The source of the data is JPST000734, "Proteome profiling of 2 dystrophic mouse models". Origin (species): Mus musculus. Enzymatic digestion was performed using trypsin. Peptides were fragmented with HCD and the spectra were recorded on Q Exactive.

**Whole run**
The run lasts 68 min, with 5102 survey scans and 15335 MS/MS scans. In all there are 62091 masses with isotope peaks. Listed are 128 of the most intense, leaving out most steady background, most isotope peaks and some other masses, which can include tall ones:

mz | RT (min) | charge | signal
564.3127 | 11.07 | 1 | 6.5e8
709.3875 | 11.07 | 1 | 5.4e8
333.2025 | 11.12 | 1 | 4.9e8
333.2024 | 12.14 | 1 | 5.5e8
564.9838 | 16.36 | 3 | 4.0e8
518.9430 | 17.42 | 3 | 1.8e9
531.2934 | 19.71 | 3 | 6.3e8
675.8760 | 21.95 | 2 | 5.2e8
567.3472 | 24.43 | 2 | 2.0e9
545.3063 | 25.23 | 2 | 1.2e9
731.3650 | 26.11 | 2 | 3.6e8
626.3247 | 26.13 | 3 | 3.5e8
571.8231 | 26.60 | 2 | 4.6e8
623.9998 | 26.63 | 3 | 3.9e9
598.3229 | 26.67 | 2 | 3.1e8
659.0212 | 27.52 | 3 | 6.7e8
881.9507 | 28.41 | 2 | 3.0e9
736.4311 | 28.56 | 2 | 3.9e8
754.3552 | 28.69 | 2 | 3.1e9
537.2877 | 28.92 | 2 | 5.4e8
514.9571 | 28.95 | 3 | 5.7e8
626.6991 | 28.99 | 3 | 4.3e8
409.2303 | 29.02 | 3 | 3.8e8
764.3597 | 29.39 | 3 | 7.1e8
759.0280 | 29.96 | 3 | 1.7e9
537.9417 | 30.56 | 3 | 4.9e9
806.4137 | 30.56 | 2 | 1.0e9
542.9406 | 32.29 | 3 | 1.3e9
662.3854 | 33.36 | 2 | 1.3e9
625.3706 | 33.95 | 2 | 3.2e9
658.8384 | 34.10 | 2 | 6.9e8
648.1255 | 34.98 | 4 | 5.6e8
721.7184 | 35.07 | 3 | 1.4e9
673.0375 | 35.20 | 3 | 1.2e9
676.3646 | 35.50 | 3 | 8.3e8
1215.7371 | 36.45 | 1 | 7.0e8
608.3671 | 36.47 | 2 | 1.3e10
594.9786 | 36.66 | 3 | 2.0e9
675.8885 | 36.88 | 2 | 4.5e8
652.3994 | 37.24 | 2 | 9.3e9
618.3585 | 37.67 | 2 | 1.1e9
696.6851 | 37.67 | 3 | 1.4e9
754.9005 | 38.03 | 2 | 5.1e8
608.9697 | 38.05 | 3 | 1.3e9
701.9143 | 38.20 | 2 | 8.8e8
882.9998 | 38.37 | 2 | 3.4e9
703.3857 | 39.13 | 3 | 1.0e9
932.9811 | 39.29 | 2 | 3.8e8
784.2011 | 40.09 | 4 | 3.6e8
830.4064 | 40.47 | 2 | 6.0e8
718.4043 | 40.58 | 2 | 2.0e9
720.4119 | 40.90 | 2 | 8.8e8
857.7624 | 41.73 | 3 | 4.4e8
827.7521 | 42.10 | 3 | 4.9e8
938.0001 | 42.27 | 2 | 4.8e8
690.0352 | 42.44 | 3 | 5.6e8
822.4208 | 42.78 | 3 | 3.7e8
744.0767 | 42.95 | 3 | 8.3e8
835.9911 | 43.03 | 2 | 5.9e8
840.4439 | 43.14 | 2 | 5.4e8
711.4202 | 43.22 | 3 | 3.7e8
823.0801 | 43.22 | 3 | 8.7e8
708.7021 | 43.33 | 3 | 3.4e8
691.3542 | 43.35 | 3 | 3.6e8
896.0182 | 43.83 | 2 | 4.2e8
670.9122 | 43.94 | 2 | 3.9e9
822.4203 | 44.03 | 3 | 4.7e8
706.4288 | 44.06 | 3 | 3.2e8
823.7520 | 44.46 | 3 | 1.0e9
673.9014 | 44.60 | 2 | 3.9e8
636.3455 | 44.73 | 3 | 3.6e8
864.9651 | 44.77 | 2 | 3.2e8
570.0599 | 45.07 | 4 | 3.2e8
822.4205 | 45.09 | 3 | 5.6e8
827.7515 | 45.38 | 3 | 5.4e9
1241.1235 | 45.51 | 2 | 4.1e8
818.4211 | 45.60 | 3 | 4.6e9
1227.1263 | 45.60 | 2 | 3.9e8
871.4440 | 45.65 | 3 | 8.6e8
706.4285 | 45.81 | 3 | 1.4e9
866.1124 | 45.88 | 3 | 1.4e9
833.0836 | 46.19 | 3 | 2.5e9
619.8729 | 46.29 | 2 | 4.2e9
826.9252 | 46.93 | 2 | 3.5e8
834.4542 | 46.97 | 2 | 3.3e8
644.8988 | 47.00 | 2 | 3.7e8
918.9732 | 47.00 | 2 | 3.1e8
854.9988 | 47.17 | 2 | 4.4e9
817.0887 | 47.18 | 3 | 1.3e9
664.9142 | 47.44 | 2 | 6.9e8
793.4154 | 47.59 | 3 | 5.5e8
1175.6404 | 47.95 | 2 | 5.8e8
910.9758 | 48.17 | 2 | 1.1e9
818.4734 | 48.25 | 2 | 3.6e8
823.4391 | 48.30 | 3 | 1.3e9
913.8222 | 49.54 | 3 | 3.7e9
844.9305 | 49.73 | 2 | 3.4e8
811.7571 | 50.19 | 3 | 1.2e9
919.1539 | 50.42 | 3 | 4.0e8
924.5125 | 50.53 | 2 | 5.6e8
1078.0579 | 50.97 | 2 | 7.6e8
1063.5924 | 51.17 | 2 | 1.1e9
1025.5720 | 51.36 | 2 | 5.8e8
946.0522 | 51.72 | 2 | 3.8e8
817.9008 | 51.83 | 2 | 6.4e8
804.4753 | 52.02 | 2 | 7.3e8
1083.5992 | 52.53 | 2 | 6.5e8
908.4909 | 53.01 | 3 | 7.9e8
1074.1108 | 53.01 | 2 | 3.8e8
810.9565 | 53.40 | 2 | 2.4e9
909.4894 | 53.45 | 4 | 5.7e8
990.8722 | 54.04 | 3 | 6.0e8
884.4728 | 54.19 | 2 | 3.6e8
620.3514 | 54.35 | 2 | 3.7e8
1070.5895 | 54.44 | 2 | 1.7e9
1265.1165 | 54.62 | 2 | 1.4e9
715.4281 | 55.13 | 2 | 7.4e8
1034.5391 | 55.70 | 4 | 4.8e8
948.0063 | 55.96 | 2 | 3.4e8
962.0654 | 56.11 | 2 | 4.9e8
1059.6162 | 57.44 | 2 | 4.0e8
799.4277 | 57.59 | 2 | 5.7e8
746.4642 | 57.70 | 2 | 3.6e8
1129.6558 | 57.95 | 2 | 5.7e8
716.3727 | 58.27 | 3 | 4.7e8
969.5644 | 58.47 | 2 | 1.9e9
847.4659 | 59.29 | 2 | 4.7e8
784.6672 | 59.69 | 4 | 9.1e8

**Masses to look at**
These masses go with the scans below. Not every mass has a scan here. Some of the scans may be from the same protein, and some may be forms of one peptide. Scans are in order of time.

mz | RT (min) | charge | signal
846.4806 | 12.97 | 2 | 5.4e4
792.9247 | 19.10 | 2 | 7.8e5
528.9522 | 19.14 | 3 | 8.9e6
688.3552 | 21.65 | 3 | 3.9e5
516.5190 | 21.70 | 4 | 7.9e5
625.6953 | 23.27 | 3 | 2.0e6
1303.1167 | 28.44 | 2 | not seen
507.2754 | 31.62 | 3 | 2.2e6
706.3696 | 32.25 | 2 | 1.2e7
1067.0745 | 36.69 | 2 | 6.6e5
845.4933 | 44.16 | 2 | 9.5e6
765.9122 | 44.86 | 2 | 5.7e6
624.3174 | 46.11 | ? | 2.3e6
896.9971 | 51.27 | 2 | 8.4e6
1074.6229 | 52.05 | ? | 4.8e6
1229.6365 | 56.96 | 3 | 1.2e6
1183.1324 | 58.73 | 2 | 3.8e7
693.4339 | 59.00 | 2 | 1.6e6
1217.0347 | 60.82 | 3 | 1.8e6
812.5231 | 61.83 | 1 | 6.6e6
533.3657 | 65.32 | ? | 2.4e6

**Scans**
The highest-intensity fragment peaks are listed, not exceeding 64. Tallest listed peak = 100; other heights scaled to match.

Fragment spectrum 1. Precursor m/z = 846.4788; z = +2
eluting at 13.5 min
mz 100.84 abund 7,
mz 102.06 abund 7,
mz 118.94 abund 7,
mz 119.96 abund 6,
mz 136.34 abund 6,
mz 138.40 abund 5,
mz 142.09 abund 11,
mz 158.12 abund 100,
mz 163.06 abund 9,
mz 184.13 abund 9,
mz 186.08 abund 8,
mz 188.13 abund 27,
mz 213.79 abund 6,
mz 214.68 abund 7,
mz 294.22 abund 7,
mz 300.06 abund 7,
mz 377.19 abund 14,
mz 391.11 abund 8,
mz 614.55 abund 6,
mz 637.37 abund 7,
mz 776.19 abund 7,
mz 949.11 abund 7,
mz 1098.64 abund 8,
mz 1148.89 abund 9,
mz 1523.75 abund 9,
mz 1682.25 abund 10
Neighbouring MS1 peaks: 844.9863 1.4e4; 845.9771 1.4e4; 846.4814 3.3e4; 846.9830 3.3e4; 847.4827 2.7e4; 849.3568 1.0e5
Peaks accounted for: none made
Proposed peptide: none found

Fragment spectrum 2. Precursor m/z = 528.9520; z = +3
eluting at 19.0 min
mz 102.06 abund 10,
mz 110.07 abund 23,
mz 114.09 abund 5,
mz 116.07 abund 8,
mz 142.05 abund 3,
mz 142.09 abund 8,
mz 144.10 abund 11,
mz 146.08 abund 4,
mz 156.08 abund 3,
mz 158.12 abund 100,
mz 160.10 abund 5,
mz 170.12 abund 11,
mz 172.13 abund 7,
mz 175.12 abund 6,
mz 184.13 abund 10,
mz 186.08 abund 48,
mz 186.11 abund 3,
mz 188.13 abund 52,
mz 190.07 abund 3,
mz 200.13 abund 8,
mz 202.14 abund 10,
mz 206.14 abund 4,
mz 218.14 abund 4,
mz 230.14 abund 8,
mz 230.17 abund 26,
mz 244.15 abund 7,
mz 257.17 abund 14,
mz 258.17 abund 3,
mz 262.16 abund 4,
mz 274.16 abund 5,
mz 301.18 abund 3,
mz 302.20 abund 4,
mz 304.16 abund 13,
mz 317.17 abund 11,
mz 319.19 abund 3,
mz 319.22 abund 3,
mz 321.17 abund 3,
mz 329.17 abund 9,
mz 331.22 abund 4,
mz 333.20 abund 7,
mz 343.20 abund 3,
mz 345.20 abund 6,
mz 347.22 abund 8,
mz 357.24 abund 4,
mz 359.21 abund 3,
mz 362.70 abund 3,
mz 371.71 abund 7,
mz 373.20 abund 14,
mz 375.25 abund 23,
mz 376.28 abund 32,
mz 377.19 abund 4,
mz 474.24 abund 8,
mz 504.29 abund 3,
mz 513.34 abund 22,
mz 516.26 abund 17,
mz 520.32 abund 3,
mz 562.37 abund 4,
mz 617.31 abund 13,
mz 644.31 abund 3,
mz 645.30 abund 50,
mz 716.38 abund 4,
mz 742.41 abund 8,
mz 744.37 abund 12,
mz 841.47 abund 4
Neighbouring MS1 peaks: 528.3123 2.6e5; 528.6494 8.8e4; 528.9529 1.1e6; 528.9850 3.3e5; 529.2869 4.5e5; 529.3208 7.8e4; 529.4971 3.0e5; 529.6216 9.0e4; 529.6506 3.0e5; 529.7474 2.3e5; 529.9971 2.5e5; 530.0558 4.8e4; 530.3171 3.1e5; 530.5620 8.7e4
Peaks accounted for: 376.28 y1 +K[TMT6plex] | 513.34 y2 +H | 257.17 y2^2 | 343.20 y4^2 +GD | 742.41 y5 +G | 371.71 y5^2 | 841.47 y6 +V | 345.20 b1 +[TMT6plex]-D | 516.26 b3 +GN | 645.30 b4 +E | 744.37 b5 +V | 362.70 y5-H2O^2 | 617.31 a4 | 716.38 a5 | 102.06 Imm-E | 110.07 Imm-H | 230.17 tag ion
Proposed peptide: [TMT6plex]-DGNEVVGGDHK[TMT6plex]
P(correct): 0.99

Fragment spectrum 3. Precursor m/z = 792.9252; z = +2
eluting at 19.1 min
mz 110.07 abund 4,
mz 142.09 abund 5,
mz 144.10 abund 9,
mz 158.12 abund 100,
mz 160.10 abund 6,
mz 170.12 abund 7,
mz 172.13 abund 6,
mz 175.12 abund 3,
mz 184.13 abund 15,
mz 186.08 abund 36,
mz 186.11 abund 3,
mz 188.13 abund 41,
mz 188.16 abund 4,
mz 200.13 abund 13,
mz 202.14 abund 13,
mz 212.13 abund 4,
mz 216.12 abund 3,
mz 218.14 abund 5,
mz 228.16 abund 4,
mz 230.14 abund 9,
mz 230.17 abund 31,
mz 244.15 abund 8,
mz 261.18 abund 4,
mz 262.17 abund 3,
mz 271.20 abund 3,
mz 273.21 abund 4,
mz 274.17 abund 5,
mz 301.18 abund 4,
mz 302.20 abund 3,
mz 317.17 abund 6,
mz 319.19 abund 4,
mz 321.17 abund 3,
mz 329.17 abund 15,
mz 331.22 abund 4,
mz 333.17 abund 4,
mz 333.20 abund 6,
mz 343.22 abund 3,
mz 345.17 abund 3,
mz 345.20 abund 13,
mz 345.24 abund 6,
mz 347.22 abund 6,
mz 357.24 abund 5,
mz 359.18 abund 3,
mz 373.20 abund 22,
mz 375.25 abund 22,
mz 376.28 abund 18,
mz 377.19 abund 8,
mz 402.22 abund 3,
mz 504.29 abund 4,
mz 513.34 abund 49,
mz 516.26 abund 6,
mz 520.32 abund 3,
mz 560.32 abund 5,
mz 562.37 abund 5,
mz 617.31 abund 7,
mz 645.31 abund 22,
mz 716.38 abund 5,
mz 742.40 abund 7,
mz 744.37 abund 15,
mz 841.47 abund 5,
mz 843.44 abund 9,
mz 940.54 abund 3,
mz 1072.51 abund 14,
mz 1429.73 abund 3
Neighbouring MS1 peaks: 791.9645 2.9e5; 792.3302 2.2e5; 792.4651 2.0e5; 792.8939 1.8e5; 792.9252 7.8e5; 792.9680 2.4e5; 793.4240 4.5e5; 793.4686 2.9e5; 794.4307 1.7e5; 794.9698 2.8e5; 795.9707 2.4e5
Same neutral mass as scan 2, in a different charge state and at about the same time. Recurring here: scan 2's b1, b3, b4, b5, y1, y2, y5 and y6.
Peaks accounted for: 376.28 y1 +K[TMT6plex] | 513.34 y2 +H | 742.40 y5 +GGD | 841.47 y6 +V | 940.54 y7 +V | 345.20 b1 +[TMT6plex]-D | 402.22 b2 +G | 516.26 b3 +N | 645.31 b4 +E | 744.37 b5 +V | 843.44 b6 +V | 1072.51 b9 +GGD | 617.31 a4 | 716.38 a5 | 110.07 Imm-H | 230.17 tag ion
Proposed peptide: [TMT6plex]-DGNEVVGGDHK[TMT6plex]
P(correct): 0.99

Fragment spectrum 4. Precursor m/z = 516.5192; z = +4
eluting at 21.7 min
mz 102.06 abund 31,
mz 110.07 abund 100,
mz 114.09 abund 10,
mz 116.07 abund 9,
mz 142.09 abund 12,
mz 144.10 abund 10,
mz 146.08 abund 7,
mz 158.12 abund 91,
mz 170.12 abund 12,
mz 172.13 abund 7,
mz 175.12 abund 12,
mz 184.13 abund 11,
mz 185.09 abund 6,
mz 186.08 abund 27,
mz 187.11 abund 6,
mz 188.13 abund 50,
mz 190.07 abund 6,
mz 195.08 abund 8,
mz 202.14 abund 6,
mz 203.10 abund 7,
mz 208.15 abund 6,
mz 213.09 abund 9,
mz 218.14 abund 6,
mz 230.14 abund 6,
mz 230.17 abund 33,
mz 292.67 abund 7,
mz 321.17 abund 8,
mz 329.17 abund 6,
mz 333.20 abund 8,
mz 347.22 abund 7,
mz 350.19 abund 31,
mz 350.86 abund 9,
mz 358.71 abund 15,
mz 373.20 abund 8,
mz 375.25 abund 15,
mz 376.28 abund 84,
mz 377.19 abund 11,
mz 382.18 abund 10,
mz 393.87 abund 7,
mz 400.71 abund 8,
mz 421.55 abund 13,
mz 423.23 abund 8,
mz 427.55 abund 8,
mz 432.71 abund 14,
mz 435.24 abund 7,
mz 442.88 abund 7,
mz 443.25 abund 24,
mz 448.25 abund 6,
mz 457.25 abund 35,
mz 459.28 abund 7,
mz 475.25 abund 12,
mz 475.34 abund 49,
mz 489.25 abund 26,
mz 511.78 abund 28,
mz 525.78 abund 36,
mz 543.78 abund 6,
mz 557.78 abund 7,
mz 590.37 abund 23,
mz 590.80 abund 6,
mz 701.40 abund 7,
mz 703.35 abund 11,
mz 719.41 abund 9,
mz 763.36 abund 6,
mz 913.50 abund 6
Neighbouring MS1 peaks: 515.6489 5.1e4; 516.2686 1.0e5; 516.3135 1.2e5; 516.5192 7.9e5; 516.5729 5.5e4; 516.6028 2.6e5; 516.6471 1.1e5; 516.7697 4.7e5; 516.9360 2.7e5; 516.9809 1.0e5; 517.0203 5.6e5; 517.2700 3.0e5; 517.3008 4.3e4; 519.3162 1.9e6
Peaks accounted for: 376.28 y1 +K[TMT6plex] | 475.34 y2 +V | 590.37 y3 +D | 719.41 y4 +E | 475.25 y6^2 +ET | 543.78 y7^2 +H | 763.36 b4 | 382.18 b4^2 | 432.71 b5^2 +T | 489.25 b6^2 +L | 557.78 b7^2 +H | 701.40 y4-H2O | 913.50 b6-CH4SO | 102.06 Imm-E | 110.07 Imm-H | 230.17 tag ion
Proposed peptide: [TMT6plex]-M[Oxidation]RDDTLHETEDVK[TMT6plex]
P(correct): 0.99

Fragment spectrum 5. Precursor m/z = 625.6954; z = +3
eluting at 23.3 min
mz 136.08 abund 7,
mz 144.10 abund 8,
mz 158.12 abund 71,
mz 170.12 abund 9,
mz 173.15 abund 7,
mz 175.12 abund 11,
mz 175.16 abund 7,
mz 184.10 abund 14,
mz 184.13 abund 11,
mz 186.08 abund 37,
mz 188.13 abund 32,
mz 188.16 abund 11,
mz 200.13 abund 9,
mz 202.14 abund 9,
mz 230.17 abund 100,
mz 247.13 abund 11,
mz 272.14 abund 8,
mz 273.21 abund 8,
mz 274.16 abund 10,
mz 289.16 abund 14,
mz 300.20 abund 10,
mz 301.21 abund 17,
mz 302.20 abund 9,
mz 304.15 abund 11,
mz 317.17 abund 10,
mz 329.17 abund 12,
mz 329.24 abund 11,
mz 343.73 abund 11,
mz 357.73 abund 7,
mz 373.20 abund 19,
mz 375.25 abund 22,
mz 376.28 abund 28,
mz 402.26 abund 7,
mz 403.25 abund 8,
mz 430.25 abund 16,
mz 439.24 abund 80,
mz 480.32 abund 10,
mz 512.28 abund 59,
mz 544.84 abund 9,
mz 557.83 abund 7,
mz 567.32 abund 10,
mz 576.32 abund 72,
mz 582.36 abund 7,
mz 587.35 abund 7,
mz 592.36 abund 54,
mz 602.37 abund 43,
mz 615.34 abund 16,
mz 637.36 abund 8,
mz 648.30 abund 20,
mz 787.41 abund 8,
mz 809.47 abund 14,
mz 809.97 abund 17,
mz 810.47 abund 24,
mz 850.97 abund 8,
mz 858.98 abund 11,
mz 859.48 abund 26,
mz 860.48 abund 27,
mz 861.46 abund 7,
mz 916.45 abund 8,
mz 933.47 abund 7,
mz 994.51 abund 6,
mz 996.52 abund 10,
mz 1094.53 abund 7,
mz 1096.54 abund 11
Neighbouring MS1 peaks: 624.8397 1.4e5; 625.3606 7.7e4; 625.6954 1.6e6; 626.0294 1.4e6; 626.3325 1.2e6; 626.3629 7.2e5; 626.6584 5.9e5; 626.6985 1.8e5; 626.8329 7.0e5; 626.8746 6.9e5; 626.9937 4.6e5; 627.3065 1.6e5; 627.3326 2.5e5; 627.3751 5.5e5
Peaks accounted for: 376.28 y1 +K[TMT6plex] | 602.37 y3 +PE | 480.32 y4^2 +K[TMT6plex] | 544.84 y5^2 +E | 301.21 b1 +[TMT6plex]-A | 430.25 b2 +E | 787.41 b4 +K[Succinyl]E | 916.45 b5 +E | 637.36 b6^2 +K[TMT6plex] | 273.21 a1 | 402.26 a2 | 230.17 tag ion
Proposed peptide: [TMT6plex]-AEK[Succinyl]EEK[TMT6plex]PEK[TMT6plex]
P(correct): 0.40

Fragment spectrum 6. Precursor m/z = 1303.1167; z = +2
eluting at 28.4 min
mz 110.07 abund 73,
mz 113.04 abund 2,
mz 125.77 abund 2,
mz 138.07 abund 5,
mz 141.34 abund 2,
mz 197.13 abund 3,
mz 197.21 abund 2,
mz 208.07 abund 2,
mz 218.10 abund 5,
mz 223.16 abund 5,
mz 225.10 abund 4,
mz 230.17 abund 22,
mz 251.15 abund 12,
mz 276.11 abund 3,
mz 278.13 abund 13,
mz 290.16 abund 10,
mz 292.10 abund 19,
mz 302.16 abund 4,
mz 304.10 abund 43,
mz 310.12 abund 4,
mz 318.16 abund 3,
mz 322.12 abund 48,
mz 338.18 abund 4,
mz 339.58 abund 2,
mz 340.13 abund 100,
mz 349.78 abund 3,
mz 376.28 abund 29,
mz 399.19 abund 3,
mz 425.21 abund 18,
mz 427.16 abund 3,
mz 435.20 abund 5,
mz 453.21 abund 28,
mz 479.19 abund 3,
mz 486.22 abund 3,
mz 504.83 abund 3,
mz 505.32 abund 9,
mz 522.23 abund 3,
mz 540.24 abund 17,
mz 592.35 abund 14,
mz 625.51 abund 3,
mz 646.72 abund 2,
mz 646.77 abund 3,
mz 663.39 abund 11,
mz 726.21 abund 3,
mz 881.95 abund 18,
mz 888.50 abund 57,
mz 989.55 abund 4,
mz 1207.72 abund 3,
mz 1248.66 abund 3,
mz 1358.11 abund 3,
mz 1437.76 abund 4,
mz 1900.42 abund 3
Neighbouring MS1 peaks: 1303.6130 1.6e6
Peaks accounted for: 376.28 y1 +K[TMT6plex] | 505.32 y2 +E | 592.35 y3 +S | 663.39 y4 +A | 888.50 y6 +PQ | 989.55 y7 +T | 1248.66 y10 +GTT | 340.13 b3 +DSH | 453.21 b4 +I | 540.24 b5 +S | 322.12 b3-H2O | 435.20 b4-H2O | 522.23 b5-H2O | 425.21 a4 | 197.13 PV internal | 223.16 HI-CO internal | 225.10 SH internal | 251.15 HI internal | 338.18 SHI internal | 399.19 PVSD internal | 110.07 Imm-H | 230.17 tag ion
Proposed peptide: DSHISPVSDAC[Carbamidomethyl]STGTTTPQASEK[TMT6plex]
P(correct): 0.90

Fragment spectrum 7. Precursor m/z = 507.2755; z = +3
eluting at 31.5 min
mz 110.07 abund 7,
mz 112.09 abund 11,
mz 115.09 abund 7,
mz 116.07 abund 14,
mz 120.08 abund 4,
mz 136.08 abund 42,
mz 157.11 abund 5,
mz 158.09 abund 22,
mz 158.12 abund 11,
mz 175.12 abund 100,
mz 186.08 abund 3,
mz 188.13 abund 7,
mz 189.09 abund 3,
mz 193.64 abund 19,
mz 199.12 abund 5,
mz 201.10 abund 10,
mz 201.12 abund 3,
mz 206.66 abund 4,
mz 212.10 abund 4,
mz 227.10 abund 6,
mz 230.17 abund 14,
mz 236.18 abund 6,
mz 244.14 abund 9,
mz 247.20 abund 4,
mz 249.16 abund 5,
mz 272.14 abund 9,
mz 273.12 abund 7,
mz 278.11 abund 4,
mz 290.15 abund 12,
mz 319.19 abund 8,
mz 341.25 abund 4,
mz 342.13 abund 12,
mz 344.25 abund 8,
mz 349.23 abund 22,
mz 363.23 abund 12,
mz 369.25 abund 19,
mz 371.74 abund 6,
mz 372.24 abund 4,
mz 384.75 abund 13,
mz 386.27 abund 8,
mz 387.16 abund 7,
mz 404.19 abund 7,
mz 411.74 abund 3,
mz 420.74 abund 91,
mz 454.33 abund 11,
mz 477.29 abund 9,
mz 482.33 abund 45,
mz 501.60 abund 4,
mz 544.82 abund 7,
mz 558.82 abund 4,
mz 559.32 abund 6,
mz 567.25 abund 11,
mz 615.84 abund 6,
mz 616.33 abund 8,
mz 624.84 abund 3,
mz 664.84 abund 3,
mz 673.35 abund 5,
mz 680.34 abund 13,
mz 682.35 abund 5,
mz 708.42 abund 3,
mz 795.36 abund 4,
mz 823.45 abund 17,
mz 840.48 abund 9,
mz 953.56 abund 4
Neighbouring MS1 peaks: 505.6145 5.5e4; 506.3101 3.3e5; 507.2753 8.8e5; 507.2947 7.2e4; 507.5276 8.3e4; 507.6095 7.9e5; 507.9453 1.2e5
Peaks accounted for: 175.12 y1 +R | 290.15 y2 +D | 404.19 y3 +N | 567.25 y4 +Y | 680.34 y5 +L | 795.36 y6 +D | 386.27 b1 +[TMT6plex]-R | 193.64 b1^2 | 363.23 b4^2 +LPE | 840.48 b5 +D | 420.74 b5^2 | 953.56 b6 +L | 477.29 b6^2 | 558.82 b7^2 +Y | 615.84 b8^2 +N | 673.35 b9^2 +D | 157.11 y1-H2O | 158.09 y1-NH3 | 272.14 y2-H2O | 273.12 y2-NH3 | 387.16 y3-NH3 | 482.33 b2-NH3 | 708.42 b4-NH3 | 823.45 b5-NH3 | 411.74 b5-H2O^2 | 664.84 b9-NH3^2 | 501.60 prec-NH3^3 | 227.10 PE internal | 278.11 YN internal | 342.13 PED internal | 112.09 Imm-R-NH3 | 136.08 Imm-Y | 230.17 tag ion | 559.32 b7^2 iso1
Proposed peptide: [TMT6plex]-RLPEDLYNDR
P(correct): 0.99

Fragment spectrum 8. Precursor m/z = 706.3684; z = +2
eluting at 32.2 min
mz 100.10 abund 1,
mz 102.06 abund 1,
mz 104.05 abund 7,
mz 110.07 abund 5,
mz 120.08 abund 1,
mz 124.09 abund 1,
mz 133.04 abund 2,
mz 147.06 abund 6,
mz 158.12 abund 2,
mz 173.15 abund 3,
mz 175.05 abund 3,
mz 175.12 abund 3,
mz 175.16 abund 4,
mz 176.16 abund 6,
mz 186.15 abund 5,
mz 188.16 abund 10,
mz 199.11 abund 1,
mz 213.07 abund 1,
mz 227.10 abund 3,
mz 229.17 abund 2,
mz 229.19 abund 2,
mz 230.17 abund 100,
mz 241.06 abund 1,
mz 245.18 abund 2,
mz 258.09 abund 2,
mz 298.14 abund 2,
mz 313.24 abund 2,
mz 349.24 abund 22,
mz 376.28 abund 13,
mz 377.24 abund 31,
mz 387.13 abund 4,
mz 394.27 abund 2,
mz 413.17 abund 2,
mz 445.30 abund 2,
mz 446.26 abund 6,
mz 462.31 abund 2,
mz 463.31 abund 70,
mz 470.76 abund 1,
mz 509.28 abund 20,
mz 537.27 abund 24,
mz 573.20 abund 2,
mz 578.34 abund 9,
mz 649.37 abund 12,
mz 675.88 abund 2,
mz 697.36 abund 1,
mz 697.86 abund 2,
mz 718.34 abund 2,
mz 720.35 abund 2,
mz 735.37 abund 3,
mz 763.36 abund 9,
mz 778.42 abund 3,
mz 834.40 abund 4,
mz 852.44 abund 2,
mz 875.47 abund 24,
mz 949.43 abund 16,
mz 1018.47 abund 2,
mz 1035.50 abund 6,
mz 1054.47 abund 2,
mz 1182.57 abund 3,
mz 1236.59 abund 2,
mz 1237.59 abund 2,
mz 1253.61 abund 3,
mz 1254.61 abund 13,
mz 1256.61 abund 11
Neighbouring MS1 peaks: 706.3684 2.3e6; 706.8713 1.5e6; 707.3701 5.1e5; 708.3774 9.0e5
Peaks accounted for: 376.28 y1 +K[TMT6plex] | 463.31 y2 +S | 578.34 y3 +D | 649.37 y4 +A | 778.42 y5 +E | 875.47 y6 +P | 1035.50 y7 +C[Carbamidomethyl] | 377.24 b1 +[TMT6plex]-F | 537.27 b2 +C[Carbamidomethyl] | 763.36 b4 +PE | 834.40 b5 +A | 949.43 b6 +D | 445.30 y2-H2O | 1018.47 y7-NH3 | 349.24 a1 | 509.28 a2 | 735.37 a4 | 697.36 prec-H2O^2 | 697.86 prec-NH3^2 | 199.11 PE-CO internal | 227.10 PE internal | 258.09 C[Carbamidomethyl]P internal | 298.14 PEA internal | 387.13 C[Carbamidomethyl]PE internal | 413.17 PEAD internal | 102.06 Imm-E | 120.08 Imm-F | 133.04 Imm-C(cam) | 230.17 tag ion
Proposed peptide: [TMT6plex]-FC[Carbamidomethyl]PEADSK[TMT6plex]
P(correct): 0.99

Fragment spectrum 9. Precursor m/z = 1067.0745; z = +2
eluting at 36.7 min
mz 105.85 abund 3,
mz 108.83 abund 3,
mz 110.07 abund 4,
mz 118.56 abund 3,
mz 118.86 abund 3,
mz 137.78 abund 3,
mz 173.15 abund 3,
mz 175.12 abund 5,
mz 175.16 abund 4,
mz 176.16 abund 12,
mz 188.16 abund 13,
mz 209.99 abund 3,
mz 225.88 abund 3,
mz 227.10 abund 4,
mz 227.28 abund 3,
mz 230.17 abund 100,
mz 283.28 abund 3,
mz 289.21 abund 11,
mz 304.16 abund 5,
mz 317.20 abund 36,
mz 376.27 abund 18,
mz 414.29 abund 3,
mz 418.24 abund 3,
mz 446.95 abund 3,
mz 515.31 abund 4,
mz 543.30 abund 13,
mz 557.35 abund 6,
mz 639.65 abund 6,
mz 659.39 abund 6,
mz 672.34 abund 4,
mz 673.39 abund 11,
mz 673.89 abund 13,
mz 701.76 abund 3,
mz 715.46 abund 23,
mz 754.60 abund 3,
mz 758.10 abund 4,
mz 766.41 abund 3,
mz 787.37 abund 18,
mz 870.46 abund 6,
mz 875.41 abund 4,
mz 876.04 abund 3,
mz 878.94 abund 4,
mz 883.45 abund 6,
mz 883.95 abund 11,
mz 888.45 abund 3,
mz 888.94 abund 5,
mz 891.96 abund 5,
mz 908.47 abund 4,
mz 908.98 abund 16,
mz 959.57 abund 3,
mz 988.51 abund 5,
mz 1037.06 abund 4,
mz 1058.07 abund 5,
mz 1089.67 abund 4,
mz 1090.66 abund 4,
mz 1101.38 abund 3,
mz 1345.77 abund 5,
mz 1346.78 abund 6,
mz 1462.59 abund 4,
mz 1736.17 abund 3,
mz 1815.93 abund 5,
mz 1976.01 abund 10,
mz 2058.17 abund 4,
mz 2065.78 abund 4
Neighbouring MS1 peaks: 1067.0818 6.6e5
Peaks accounted for: 376.27 y1 +K[TMT6plex] | 715.46 y4 +PLE | 1089.67 y7 +AFR | 1345.77 y9 +QQ | 673.39 y9^2 | 1815.93 y13 | 908.47 y13^2 | 317.20 b1 +[TMT6plex]-S | 543.30 b3 +PE | 672.34 b4 +E | 787.37 b5 +D | 878.94 b13^2 | 289.21 a1 | 515.31 a3 | 1058.07 prec-NH3^2 | 230.17 tag ion | 673.89 y9^2 iso1 | 908.98 y13^2 iso1 | 1090.66 y7 iso1 | 1346.78 y9 iso1
Proposed peptide: [TMT6plex]-SPEEDQQAFRPLEK[TMT6plex] with an M+1 precursor
P(correct): 0.99

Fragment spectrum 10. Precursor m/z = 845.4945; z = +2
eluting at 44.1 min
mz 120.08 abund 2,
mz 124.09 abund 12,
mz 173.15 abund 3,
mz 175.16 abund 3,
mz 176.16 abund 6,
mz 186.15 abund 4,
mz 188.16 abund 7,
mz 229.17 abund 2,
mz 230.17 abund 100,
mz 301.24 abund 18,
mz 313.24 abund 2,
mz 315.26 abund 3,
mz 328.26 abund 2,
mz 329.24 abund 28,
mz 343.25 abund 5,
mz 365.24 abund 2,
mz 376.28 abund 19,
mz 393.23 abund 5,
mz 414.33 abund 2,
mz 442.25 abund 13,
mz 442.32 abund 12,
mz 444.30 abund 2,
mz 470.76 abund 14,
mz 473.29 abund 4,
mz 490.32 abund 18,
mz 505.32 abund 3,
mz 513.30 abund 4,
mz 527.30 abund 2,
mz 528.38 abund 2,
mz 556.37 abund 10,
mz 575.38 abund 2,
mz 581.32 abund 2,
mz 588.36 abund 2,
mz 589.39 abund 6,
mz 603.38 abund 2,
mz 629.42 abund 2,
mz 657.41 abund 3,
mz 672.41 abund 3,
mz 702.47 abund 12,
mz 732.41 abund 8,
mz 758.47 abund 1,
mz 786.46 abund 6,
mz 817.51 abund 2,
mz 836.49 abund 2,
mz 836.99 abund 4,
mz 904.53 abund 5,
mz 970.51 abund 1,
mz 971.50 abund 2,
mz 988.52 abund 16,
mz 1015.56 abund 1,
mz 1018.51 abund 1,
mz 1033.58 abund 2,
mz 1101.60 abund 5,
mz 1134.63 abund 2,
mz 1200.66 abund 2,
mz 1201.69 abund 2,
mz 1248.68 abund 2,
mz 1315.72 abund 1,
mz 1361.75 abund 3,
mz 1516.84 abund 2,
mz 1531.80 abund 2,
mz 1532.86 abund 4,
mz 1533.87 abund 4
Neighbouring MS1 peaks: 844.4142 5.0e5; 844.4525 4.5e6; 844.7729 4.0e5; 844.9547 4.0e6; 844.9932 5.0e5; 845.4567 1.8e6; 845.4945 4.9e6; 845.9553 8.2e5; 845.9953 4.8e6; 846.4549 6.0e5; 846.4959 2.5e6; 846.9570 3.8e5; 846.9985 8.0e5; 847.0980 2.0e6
Peaks accounted for: 376.28 y1 +K[TMT6plex] | 490.32 y2 +N | 589.39 y3 +V | 702.47 y4 +L | 817.51 y5 +D | 904.53 y6 +S | 1033.58 y7 +E | 1134.63 y8 +T | 1248.68 y9 +N | 1361.75 y10 +L | 329.24 b1 +[TMT6plex]-V | 442.32 b2 +L | 556.37 b3 +N | 657.41 b4 +T | 786.46 b5 +E | 988.52 b7 +SD | 1101.60 b8 +L | 1200.66 b9 +V | 473.29 y2-NH3 | 1015.56 y7-H2O | 970.51 b7-H2O | 301.24 a1 | 414.33 a2 | 528.38 a3 | 629.42 a4 | 758.47 a5 | 836.49 prec-H2O^2 | 836.99 prec-NH3^2 | 230.17 tag ion
Proposed peptide: [TMT6plex]-VLNTESDLVNK[TMT6plex]
P(correct): 0.99

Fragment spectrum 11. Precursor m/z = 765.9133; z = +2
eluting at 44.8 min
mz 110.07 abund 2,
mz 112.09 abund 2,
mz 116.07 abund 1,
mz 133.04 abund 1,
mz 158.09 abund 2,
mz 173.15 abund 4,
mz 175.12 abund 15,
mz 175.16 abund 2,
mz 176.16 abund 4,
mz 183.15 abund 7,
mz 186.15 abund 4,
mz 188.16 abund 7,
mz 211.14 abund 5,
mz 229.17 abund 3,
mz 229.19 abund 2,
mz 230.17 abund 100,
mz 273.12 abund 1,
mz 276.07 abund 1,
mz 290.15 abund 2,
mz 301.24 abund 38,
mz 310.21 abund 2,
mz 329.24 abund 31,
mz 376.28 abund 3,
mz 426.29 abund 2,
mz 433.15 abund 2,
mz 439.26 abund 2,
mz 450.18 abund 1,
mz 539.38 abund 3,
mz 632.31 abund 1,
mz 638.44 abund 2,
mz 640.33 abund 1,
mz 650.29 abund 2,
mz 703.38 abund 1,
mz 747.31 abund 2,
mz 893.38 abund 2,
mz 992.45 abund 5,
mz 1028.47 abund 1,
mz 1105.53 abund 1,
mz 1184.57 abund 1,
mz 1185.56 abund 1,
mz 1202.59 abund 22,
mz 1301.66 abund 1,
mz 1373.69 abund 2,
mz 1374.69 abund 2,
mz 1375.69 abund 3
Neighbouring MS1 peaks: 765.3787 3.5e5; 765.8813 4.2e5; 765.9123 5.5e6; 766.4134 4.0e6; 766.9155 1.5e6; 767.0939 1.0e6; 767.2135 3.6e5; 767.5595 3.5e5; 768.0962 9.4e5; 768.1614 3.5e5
Peaks accounted for: 175.12 y1 +R | 290.15 y2 +D | 450.18 y3 +C[Carbamidomethyl] | 650.29 y5 +SL | 893.38 y7 +EN | 992.45 y8 +V | 1105.53 y9 +I | 1202.59 y10 +P | 329.24 b1 +[TMT6plex]-V | 426.29 b2 +P | 539.38 b3 +I | 638.44 b4 +V | 158.09 y1-NH3 | 273.12 y2-NH3 | 433.15 y3-NH3 | 747.31 y6-NH3 | 1184.57 y10-H2O | 1185.56 y10-NH3 | 301.24 a1 | 183.15 PI-CO internal | 211.14 PI internal | 276.07 C[Carbamidomethyl]D internal | 310.21 PIV internal | 439.26 PIVE internal | 640.33 PIVENS internal | 112.09 Imm-R-NH3 | 133.04 Imm-C(cam) | 230.17 tag ion
Proposed peptide: [TMT6plex]-VPIVENSLC[Carbamidomethyl]DR
P(correct): 0.99

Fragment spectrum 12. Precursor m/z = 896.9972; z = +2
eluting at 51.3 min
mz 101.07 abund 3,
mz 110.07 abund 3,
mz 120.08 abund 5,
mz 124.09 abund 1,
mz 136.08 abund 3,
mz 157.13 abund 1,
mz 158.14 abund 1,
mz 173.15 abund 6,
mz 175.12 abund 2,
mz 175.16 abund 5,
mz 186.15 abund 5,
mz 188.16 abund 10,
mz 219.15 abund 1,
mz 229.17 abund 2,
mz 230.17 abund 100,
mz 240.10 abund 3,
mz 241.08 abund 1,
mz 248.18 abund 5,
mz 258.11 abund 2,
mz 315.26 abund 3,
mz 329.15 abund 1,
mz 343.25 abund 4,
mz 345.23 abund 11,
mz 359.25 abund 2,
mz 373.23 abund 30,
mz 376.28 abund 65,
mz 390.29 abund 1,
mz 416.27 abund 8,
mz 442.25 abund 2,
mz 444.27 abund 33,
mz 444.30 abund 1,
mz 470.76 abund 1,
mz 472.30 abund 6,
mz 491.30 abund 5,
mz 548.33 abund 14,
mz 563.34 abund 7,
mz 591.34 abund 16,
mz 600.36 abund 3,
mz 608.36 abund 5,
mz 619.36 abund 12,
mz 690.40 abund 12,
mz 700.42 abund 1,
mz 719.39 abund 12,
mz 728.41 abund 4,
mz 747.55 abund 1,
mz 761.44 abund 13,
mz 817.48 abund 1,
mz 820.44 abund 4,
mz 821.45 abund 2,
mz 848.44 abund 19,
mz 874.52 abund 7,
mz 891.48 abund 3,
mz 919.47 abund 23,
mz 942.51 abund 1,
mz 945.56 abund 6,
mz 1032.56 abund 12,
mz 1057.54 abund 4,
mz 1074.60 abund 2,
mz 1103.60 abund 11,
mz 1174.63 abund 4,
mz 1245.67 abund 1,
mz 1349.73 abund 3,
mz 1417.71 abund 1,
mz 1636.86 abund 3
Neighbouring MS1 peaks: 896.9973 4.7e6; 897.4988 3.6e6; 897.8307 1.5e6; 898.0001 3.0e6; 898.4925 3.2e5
Peaks accounted for: 376.28 y1 +K[TMT6plex] | 491.30 y2 +D | 548.33 y3 +G | 619.36 y4 +A | 690.40 y5 +A | 761.44 y6 +A | 874.52 y7 +L | 945.56 y8 +A | 1074.60 y9 +E | 1349.73 y11 +FQ | 373.23 b1 +[TMT6plex]-E[Methyl] | 444.27 b2 +A | 591.34 b3 +F | 719.39 b4 +Q | 848.44 b5 +E | 919.47 b6 +A | 1032.56 b7 +L | 1103.60 b8 +A | 1174.63 b9 +A | 1245.67 b10 +A | 1417.71 b12 +GD | 359.25 y1-NH3 | 345.23 a1 | 416.27 a2 | 563.34 a3 | 820.44 a5 | 891.48 a6 | 240.10 QE-H2O internal | 258.11 QE internal | 329.15 QEA internal | 101.07 Imm-Q | 120.08 Imm-F | 230.17 tag ion
Proposed peptide: [TMT6plex]-E[Methyl]AFQEALAAAGDK[TMT6plex]
P(correct): 0.90

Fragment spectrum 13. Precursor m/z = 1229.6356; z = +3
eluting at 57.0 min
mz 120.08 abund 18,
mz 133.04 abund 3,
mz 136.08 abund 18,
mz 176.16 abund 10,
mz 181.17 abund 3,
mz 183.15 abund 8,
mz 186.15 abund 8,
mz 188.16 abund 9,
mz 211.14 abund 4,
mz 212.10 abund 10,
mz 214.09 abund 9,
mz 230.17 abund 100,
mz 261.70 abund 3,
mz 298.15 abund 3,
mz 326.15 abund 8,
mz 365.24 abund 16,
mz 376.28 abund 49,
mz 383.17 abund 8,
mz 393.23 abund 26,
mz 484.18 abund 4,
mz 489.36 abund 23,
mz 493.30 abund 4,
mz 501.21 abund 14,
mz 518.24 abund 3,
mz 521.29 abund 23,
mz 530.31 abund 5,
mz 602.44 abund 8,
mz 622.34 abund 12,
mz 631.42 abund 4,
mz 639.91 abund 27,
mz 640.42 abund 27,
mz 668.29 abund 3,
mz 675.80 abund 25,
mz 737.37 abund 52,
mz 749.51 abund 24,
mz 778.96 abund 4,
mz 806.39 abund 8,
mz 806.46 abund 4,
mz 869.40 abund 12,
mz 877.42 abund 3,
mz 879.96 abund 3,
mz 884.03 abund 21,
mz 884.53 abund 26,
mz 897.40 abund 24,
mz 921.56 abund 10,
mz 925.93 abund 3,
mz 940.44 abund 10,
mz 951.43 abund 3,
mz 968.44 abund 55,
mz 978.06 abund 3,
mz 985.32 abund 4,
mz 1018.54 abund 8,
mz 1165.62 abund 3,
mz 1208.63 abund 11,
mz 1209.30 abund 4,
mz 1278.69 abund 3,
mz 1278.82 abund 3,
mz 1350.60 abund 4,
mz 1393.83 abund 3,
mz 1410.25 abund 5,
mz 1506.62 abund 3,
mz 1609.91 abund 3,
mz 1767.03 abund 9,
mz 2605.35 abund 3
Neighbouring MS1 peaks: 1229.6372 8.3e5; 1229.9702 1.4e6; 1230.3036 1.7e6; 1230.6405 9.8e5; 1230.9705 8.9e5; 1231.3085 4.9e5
Peaks accounted for: 376.28 y1 +K[TMT6plex] | 489.36 y2 +L | 602.44 y3 +I | 749.51 y4 +F | 921.56 y6 +GD | 1278.82 y7 +K[TMT6plex] | 639.91 y7^2 | 778.96 y9^2 +YD | 1767.03 y11 +PL | 884.03 y11^2 | 393.23 b1 +[TMT6plex]-Y | 521.29 b2 +Q | 622.34 b3 +T | 737.37 b4 +D | 897.40 b5 +C[Carbamidomethyl] | 968.44 b6 +A | 1350.60 b10 | 365.24 a1 | 493.30 a2 | 869.40 a5 | 940.44 a6 | 183.15 IP-CO internal | 211.14 IP internal | 212.10 PN internal | 326.15 PNN internal | 383.17 PNNG internal | 530.31 DK[TMT6plex]G internal | 120.08 Imm-F | 133.04 Imm-C(cam) | 136.08 Imm-Y | 230.17 tag ion | 640.42 y7^2 iso1 | 884.53 y11^2 iso1
Proposed peptide: [TMT6plex]-YQTDC[Carbamidomethyl]APNNGYFM[Oxidation]IPLYDK[TMT6plex]GDFILK[TMT6plex]
P(correct): 0.99

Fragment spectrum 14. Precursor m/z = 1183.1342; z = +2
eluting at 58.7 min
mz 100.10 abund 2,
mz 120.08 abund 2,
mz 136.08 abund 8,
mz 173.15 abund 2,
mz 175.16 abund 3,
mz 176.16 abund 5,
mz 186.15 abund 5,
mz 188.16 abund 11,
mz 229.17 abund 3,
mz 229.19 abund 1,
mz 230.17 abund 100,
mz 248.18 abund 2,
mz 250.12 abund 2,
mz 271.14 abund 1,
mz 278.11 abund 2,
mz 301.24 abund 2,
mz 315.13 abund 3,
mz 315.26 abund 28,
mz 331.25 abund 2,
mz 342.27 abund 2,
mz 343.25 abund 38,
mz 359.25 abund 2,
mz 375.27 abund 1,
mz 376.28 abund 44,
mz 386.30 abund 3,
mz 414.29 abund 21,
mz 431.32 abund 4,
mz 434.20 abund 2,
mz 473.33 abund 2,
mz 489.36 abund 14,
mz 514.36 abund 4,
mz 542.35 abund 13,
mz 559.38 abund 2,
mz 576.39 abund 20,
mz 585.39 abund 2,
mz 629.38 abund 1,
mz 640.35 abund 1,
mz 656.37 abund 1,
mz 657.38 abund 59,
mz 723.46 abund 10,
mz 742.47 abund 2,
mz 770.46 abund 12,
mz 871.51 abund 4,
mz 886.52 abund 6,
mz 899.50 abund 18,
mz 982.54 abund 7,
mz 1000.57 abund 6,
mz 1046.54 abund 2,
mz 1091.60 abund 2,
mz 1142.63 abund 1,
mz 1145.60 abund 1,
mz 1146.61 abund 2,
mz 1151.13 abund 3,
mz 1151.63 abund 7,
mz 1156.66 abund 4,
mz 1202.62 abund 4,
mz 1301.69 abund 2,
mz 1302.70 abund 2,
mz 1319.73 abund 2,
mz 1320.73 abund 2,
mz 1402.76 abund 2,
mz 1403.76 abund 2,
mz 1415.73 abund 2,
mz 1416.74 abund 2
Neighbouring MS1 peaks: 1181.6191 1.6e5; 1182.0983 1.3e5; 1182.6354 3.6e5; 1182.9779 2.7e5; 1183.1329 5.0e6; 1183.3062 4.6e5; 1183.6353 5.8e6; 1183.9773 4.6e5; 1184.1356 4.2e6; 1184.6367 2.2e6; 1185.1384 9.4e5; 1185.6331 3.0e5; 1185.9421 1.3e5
Peaks accounted for: 376.28 y1 +K[TMT6plex] | 489.36 y2 +I | 576.39 y3 +S | 723.46 y4 +F | 886.52 y5 +Y | 1000.57 y6 +N | 1156.66 y8 +GV | 1319.73 y9 +Y | 343.25 b1 +[TMT6plex]-I | 414.29 b2 +A | 542.35 b3 +Q | 657.38 b4 +D | 770.46 b5 +L | 899.50 b6 +E | 1046.54 b7 +M[Oxidation] | 359.25 y1-NH3 | 1302.70 y9-NH3 | 1402.76 y10-CH4SO | 640.35 b4-NH3 | 982.54 b7-CH4SO | 1145.60 b8-CH4SO | 1202.62 b9-CH4SO | 1301.69 b10-CH4SO | 1415.73 b11-CH4SO | 315.26 a1 | 386.30 a2 | 514.36 a3 | 629.38 a4 | 742.47 a5 | 871.51 a6 | 1151.13 prec-CH4SO^2 | 250.12 NY-CO internal | 271.14 GVN internal | 278.11 NY internal | 315.13 AQD internal | 434.20 YGVN internal | 120.08 Imm-F | 136.08 Imm-Y | 230.17 tag ion | 1146.61 b8-CH4SO iso1 | 1151.63 prec-CH4SO^2 iso1 | 1320.73 y9 iso1 | 1403.76 y10-CH4SO iso1 | 1416.74 b11-CH4SO iso1
Proposed peptide: [TMT6plex]-IAQDLEM[Oxidation]YGVNYFSIK[TMT6plex]
P(correct): 0.99

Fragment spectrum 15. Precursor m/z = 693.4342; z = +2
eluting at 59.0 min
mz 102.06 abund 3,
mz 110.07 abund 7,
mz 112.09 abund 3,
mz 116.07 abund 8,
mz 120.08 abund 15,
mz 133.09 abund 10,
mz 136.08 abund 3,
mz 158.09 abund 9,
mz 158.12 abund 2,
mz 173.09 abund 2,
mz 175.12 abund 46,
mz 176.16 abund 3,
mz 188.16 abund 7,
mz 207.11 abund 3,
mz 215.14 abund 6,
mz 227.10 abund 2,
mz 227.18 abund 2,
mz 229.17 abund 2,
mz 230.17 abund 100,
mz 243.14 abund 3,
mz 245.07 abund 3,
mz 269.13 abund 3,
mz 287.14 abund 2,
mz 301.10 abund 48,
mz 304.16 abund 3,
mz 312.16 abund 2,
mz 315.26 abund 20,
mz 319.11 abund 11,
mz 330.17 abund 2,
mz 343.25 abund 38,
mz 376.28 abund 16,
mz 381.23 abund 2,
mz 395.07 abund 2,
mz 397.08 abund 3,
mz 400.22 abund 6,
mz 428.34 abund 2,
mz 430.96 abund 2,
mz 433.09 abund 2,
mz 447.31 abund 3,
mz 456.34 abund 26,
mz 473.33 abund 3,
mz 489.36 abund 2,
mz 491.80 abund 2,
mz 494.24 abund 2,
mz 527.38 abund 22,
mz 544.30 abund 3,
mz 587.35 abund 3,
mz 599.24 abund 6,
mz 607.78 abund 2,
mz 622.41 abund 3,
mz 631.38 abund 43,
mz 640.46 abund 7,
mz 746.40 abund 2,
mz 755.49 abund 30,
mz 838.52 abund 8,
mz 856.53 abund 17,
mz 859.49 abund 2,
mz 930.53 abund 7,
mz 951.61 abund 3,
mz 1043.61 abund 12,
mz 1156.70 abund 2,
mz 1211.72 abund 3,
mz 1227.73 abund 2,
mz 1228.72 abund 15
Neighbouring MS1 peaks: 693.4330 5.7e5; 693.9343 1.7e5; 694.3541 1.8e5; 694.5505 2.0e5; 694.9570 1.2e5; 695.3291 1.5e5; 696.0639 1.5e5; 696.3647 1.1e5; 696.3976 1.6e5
Peaks accounted for: 175.12 y1 +R | 304.16 y2 +E | 631.38 y5 +TLL | 746.40 y6 +D | 859.49 y7 +L | 930.53 y8 +A | 1043.61 y9 +L | 343.25 b1 +[TMT6plex]-L | 456.34 b2 +L | 527.38 b3 +A | 640.46 b4 +L | 755.49 b5 +D | 856.53 b6 +T | 158.09 y1-NH3 | 287.14 y2-NH3 | 400.22 y3-NH3 | 838.52 b6-H2O | 951.61 b7-H2O | 315.26 a1 | 428.34 a2 | 215.14 TL internal | 227.18 LL internal | 243.14 LE internal | 312.16 LDT-H2O internal | 330.17 LDT internal | 102.06 Imm-E | 112.09 Imm-R-NH3 | 230.17 tag ion
Proposed peptide: [TMT6plex]-LLALDTLLER
P(correct): 0.99

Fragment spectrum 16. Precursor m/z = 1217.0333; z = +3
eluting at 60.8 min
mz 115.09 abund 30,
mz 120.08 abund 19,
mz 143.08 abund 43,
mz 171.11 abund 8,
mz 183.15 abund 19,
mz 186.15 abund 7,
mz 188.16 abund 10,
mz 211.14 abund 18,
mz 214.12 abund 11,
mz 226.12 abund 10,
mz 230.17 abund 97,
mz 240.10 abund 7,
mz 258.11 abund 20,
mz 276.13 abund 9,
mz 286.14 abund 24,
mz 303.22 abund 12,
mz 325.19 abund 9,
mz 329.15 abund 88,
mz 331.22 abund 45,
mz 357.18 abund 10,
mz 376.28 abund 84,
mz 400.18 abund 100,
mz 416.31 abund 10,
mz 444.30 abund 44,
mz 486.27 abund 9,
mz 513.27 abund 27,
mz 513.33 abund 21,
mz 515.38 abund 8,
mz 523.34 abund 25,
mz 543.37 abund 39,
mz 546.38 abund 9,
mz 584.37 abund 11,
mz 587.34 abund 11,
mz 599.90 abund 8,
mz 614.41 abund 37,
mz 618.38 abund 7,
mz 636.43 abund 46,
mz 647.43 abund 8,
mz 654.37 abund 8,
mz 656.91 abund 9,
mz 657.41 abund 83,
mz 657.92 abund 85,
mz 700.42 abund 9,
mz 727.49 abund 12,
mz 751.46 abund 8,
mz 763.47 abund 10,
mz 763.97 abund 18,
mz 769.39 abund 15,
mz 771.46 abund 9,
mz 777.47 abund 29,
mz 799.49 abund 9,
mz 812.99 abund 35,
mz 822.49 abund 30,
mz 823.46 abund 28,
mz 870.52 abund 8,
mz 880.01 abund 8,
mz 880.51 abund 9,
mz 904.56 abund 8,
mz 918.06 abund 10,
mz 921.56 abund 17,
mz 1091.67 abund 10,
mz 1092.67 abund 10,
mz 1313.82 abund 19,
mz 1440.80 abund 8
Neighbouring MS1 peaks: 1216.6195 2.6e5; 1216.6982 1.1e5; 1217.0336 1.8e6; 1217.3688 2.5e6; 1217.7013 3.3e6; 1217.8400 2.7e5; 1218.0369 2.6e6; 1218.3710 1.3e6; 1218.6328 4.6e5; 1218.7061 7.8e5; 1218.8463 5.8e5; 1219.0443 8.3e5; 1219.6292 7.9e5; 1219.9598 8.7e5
Peaks accounted for: 376.28 y1 +K[TMT6plex] | 523.34 y2 +F | 636.43 y3 +L | 751.46 y4 +D | 822.49 y5 +A | 921.56 y6 +V | 1091.67 y8 +GI | 1440.80 y11 +ADY | 331.22 b1 +[TMT6plex]-T | 444.30 b2 +I | 543.37 b3 +V | 614.41 b4 +A | 727.49 b5 +I | 599.90 b7^2 +NK[TMT6plex] | 1313.82 b8 +D | 657.41 b8^2 | 777.47 b10^2 +PE[Methyl] | 812.99 b11^2 +A | 918.06 b13^2 +PI | 303.22 a1 | 416.31 a2 | 515.38 a3 | 171.11 VA internal | 183.15 PI-CO internal | 211.14 PI internal | 276.13 FQ internal | 286.14 VAD internal | 486.27 PIFQ internal | 587.34 NK[TMT6plex]D internal | 700.42 INK[TMT6plex]D internal | 120.08 Imm-F | 230.17 tag ion | 657.92 b8^2 iso1 | 1092.67 y8 iso1
Proposed peptide: [TMT6plex]-TIVAINK[TMT6plex]DPE[Methyl]APIFQVADYGIVADLFK[TMT6plex]
P(correct): 0.90

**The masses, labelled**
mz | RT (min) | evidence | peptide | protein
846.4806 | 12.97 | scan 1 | unknown | -
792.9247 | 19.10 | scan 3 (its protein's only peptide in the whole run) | [TMT6plex]-DGNEVVGGDHK[TMT6plex] | Igfn1 (rests on one peptide)
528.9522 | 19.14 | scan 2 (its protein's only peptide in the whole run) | [TMT6plex]-DGNEVVGGDHK[TMT6plex] | Igfn1 (rests on one peptide)
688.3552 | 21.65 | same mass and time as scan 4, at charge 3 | [TMT6plex]-M[Oxidation]RDDTLHETEDVK[TMT6plex] | Uqcrb
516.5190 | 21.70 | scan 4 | [TMT6plex]-M[Oxidation]RDDTLHETEDVK[TMT6plex] | Uqcrb
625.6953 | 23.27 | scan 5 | [TMT6plex]-AEK[Succinyl]EEK[TMT6plex]PEK[TMT6plex] (only a guess) | Trdn, if the peptide is right
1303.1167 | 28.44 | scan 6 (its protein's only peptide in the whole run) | DSHISPVSDAC[Carbamidomethyl]STGTTTPQASEK[TMT6plex] | Naca (rests on one peptide)
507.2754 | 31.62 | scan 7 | [TMT6plex]-RLPEDLYNDR | Uqcrb
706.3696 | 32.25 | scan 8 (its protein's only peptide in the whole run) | [TMT6plex]-FC[Carbamidomethyl]PEADSK[TMT6plex] | Glg1 (rests on one peptide)
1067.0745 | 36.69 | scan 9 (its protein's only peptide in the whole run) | [TMT6plex]-SPEEDQQAFRPLEK[TMT6plex] with an M+1 precursor | Nes (rests on one peptide)
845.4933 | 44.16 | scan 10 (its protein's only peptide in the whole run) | [TMT6plex]-VLNTESDLVNK[TMT6plex] | Qsox1 (rests on one peptide)
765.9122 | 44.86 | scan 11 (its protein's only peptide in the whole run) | [TMT6plex]-VPIVENSLC[Carbamidomethyl]DR | Tpsb2 (rests on one peptide)
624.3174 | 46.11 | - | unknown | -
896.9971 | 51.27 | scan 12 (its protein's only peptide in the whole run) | [TMT6plex]-E[Methyl]AFQEALAAAGDK[TMT6plex] | Txn (rests on one peptide)
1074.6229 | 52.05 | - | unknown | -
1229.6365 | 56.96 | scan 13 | [TMT6plex]-YQTDC[Carbamidomethyl]APNNGYFM[Oxidation]IPLYDK[TMT6plex]GDFILK[TMT6plex] | Nomo1
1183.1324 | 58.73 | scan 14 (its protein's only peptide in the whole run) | [TMT6plex]-IAQDLEM[Oxidation]YGVNYFSIK[TMT6plex] | Msn (rests on one peptide)
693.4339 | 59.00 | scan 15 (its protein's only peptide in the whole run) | [TMT6plex]-LLALDTLLER | Thada (rests on one peptide)
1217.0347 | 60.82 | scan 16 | [TMT6plex]-TIVAINK[TMT6plex]DPE[Methyl]APIFQVADYGIVADLFK[TMT6plex] | Etfa
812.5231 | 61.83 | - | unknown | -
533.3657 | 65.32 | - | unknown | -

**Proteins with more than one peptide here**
- Scans 4 and 7: 2 peptides of Cytochrome b-c1 complex subunit 7 (Uqcrb, Q9D855). These scans cover residues 33-45 and 50-59 of its 111 residues.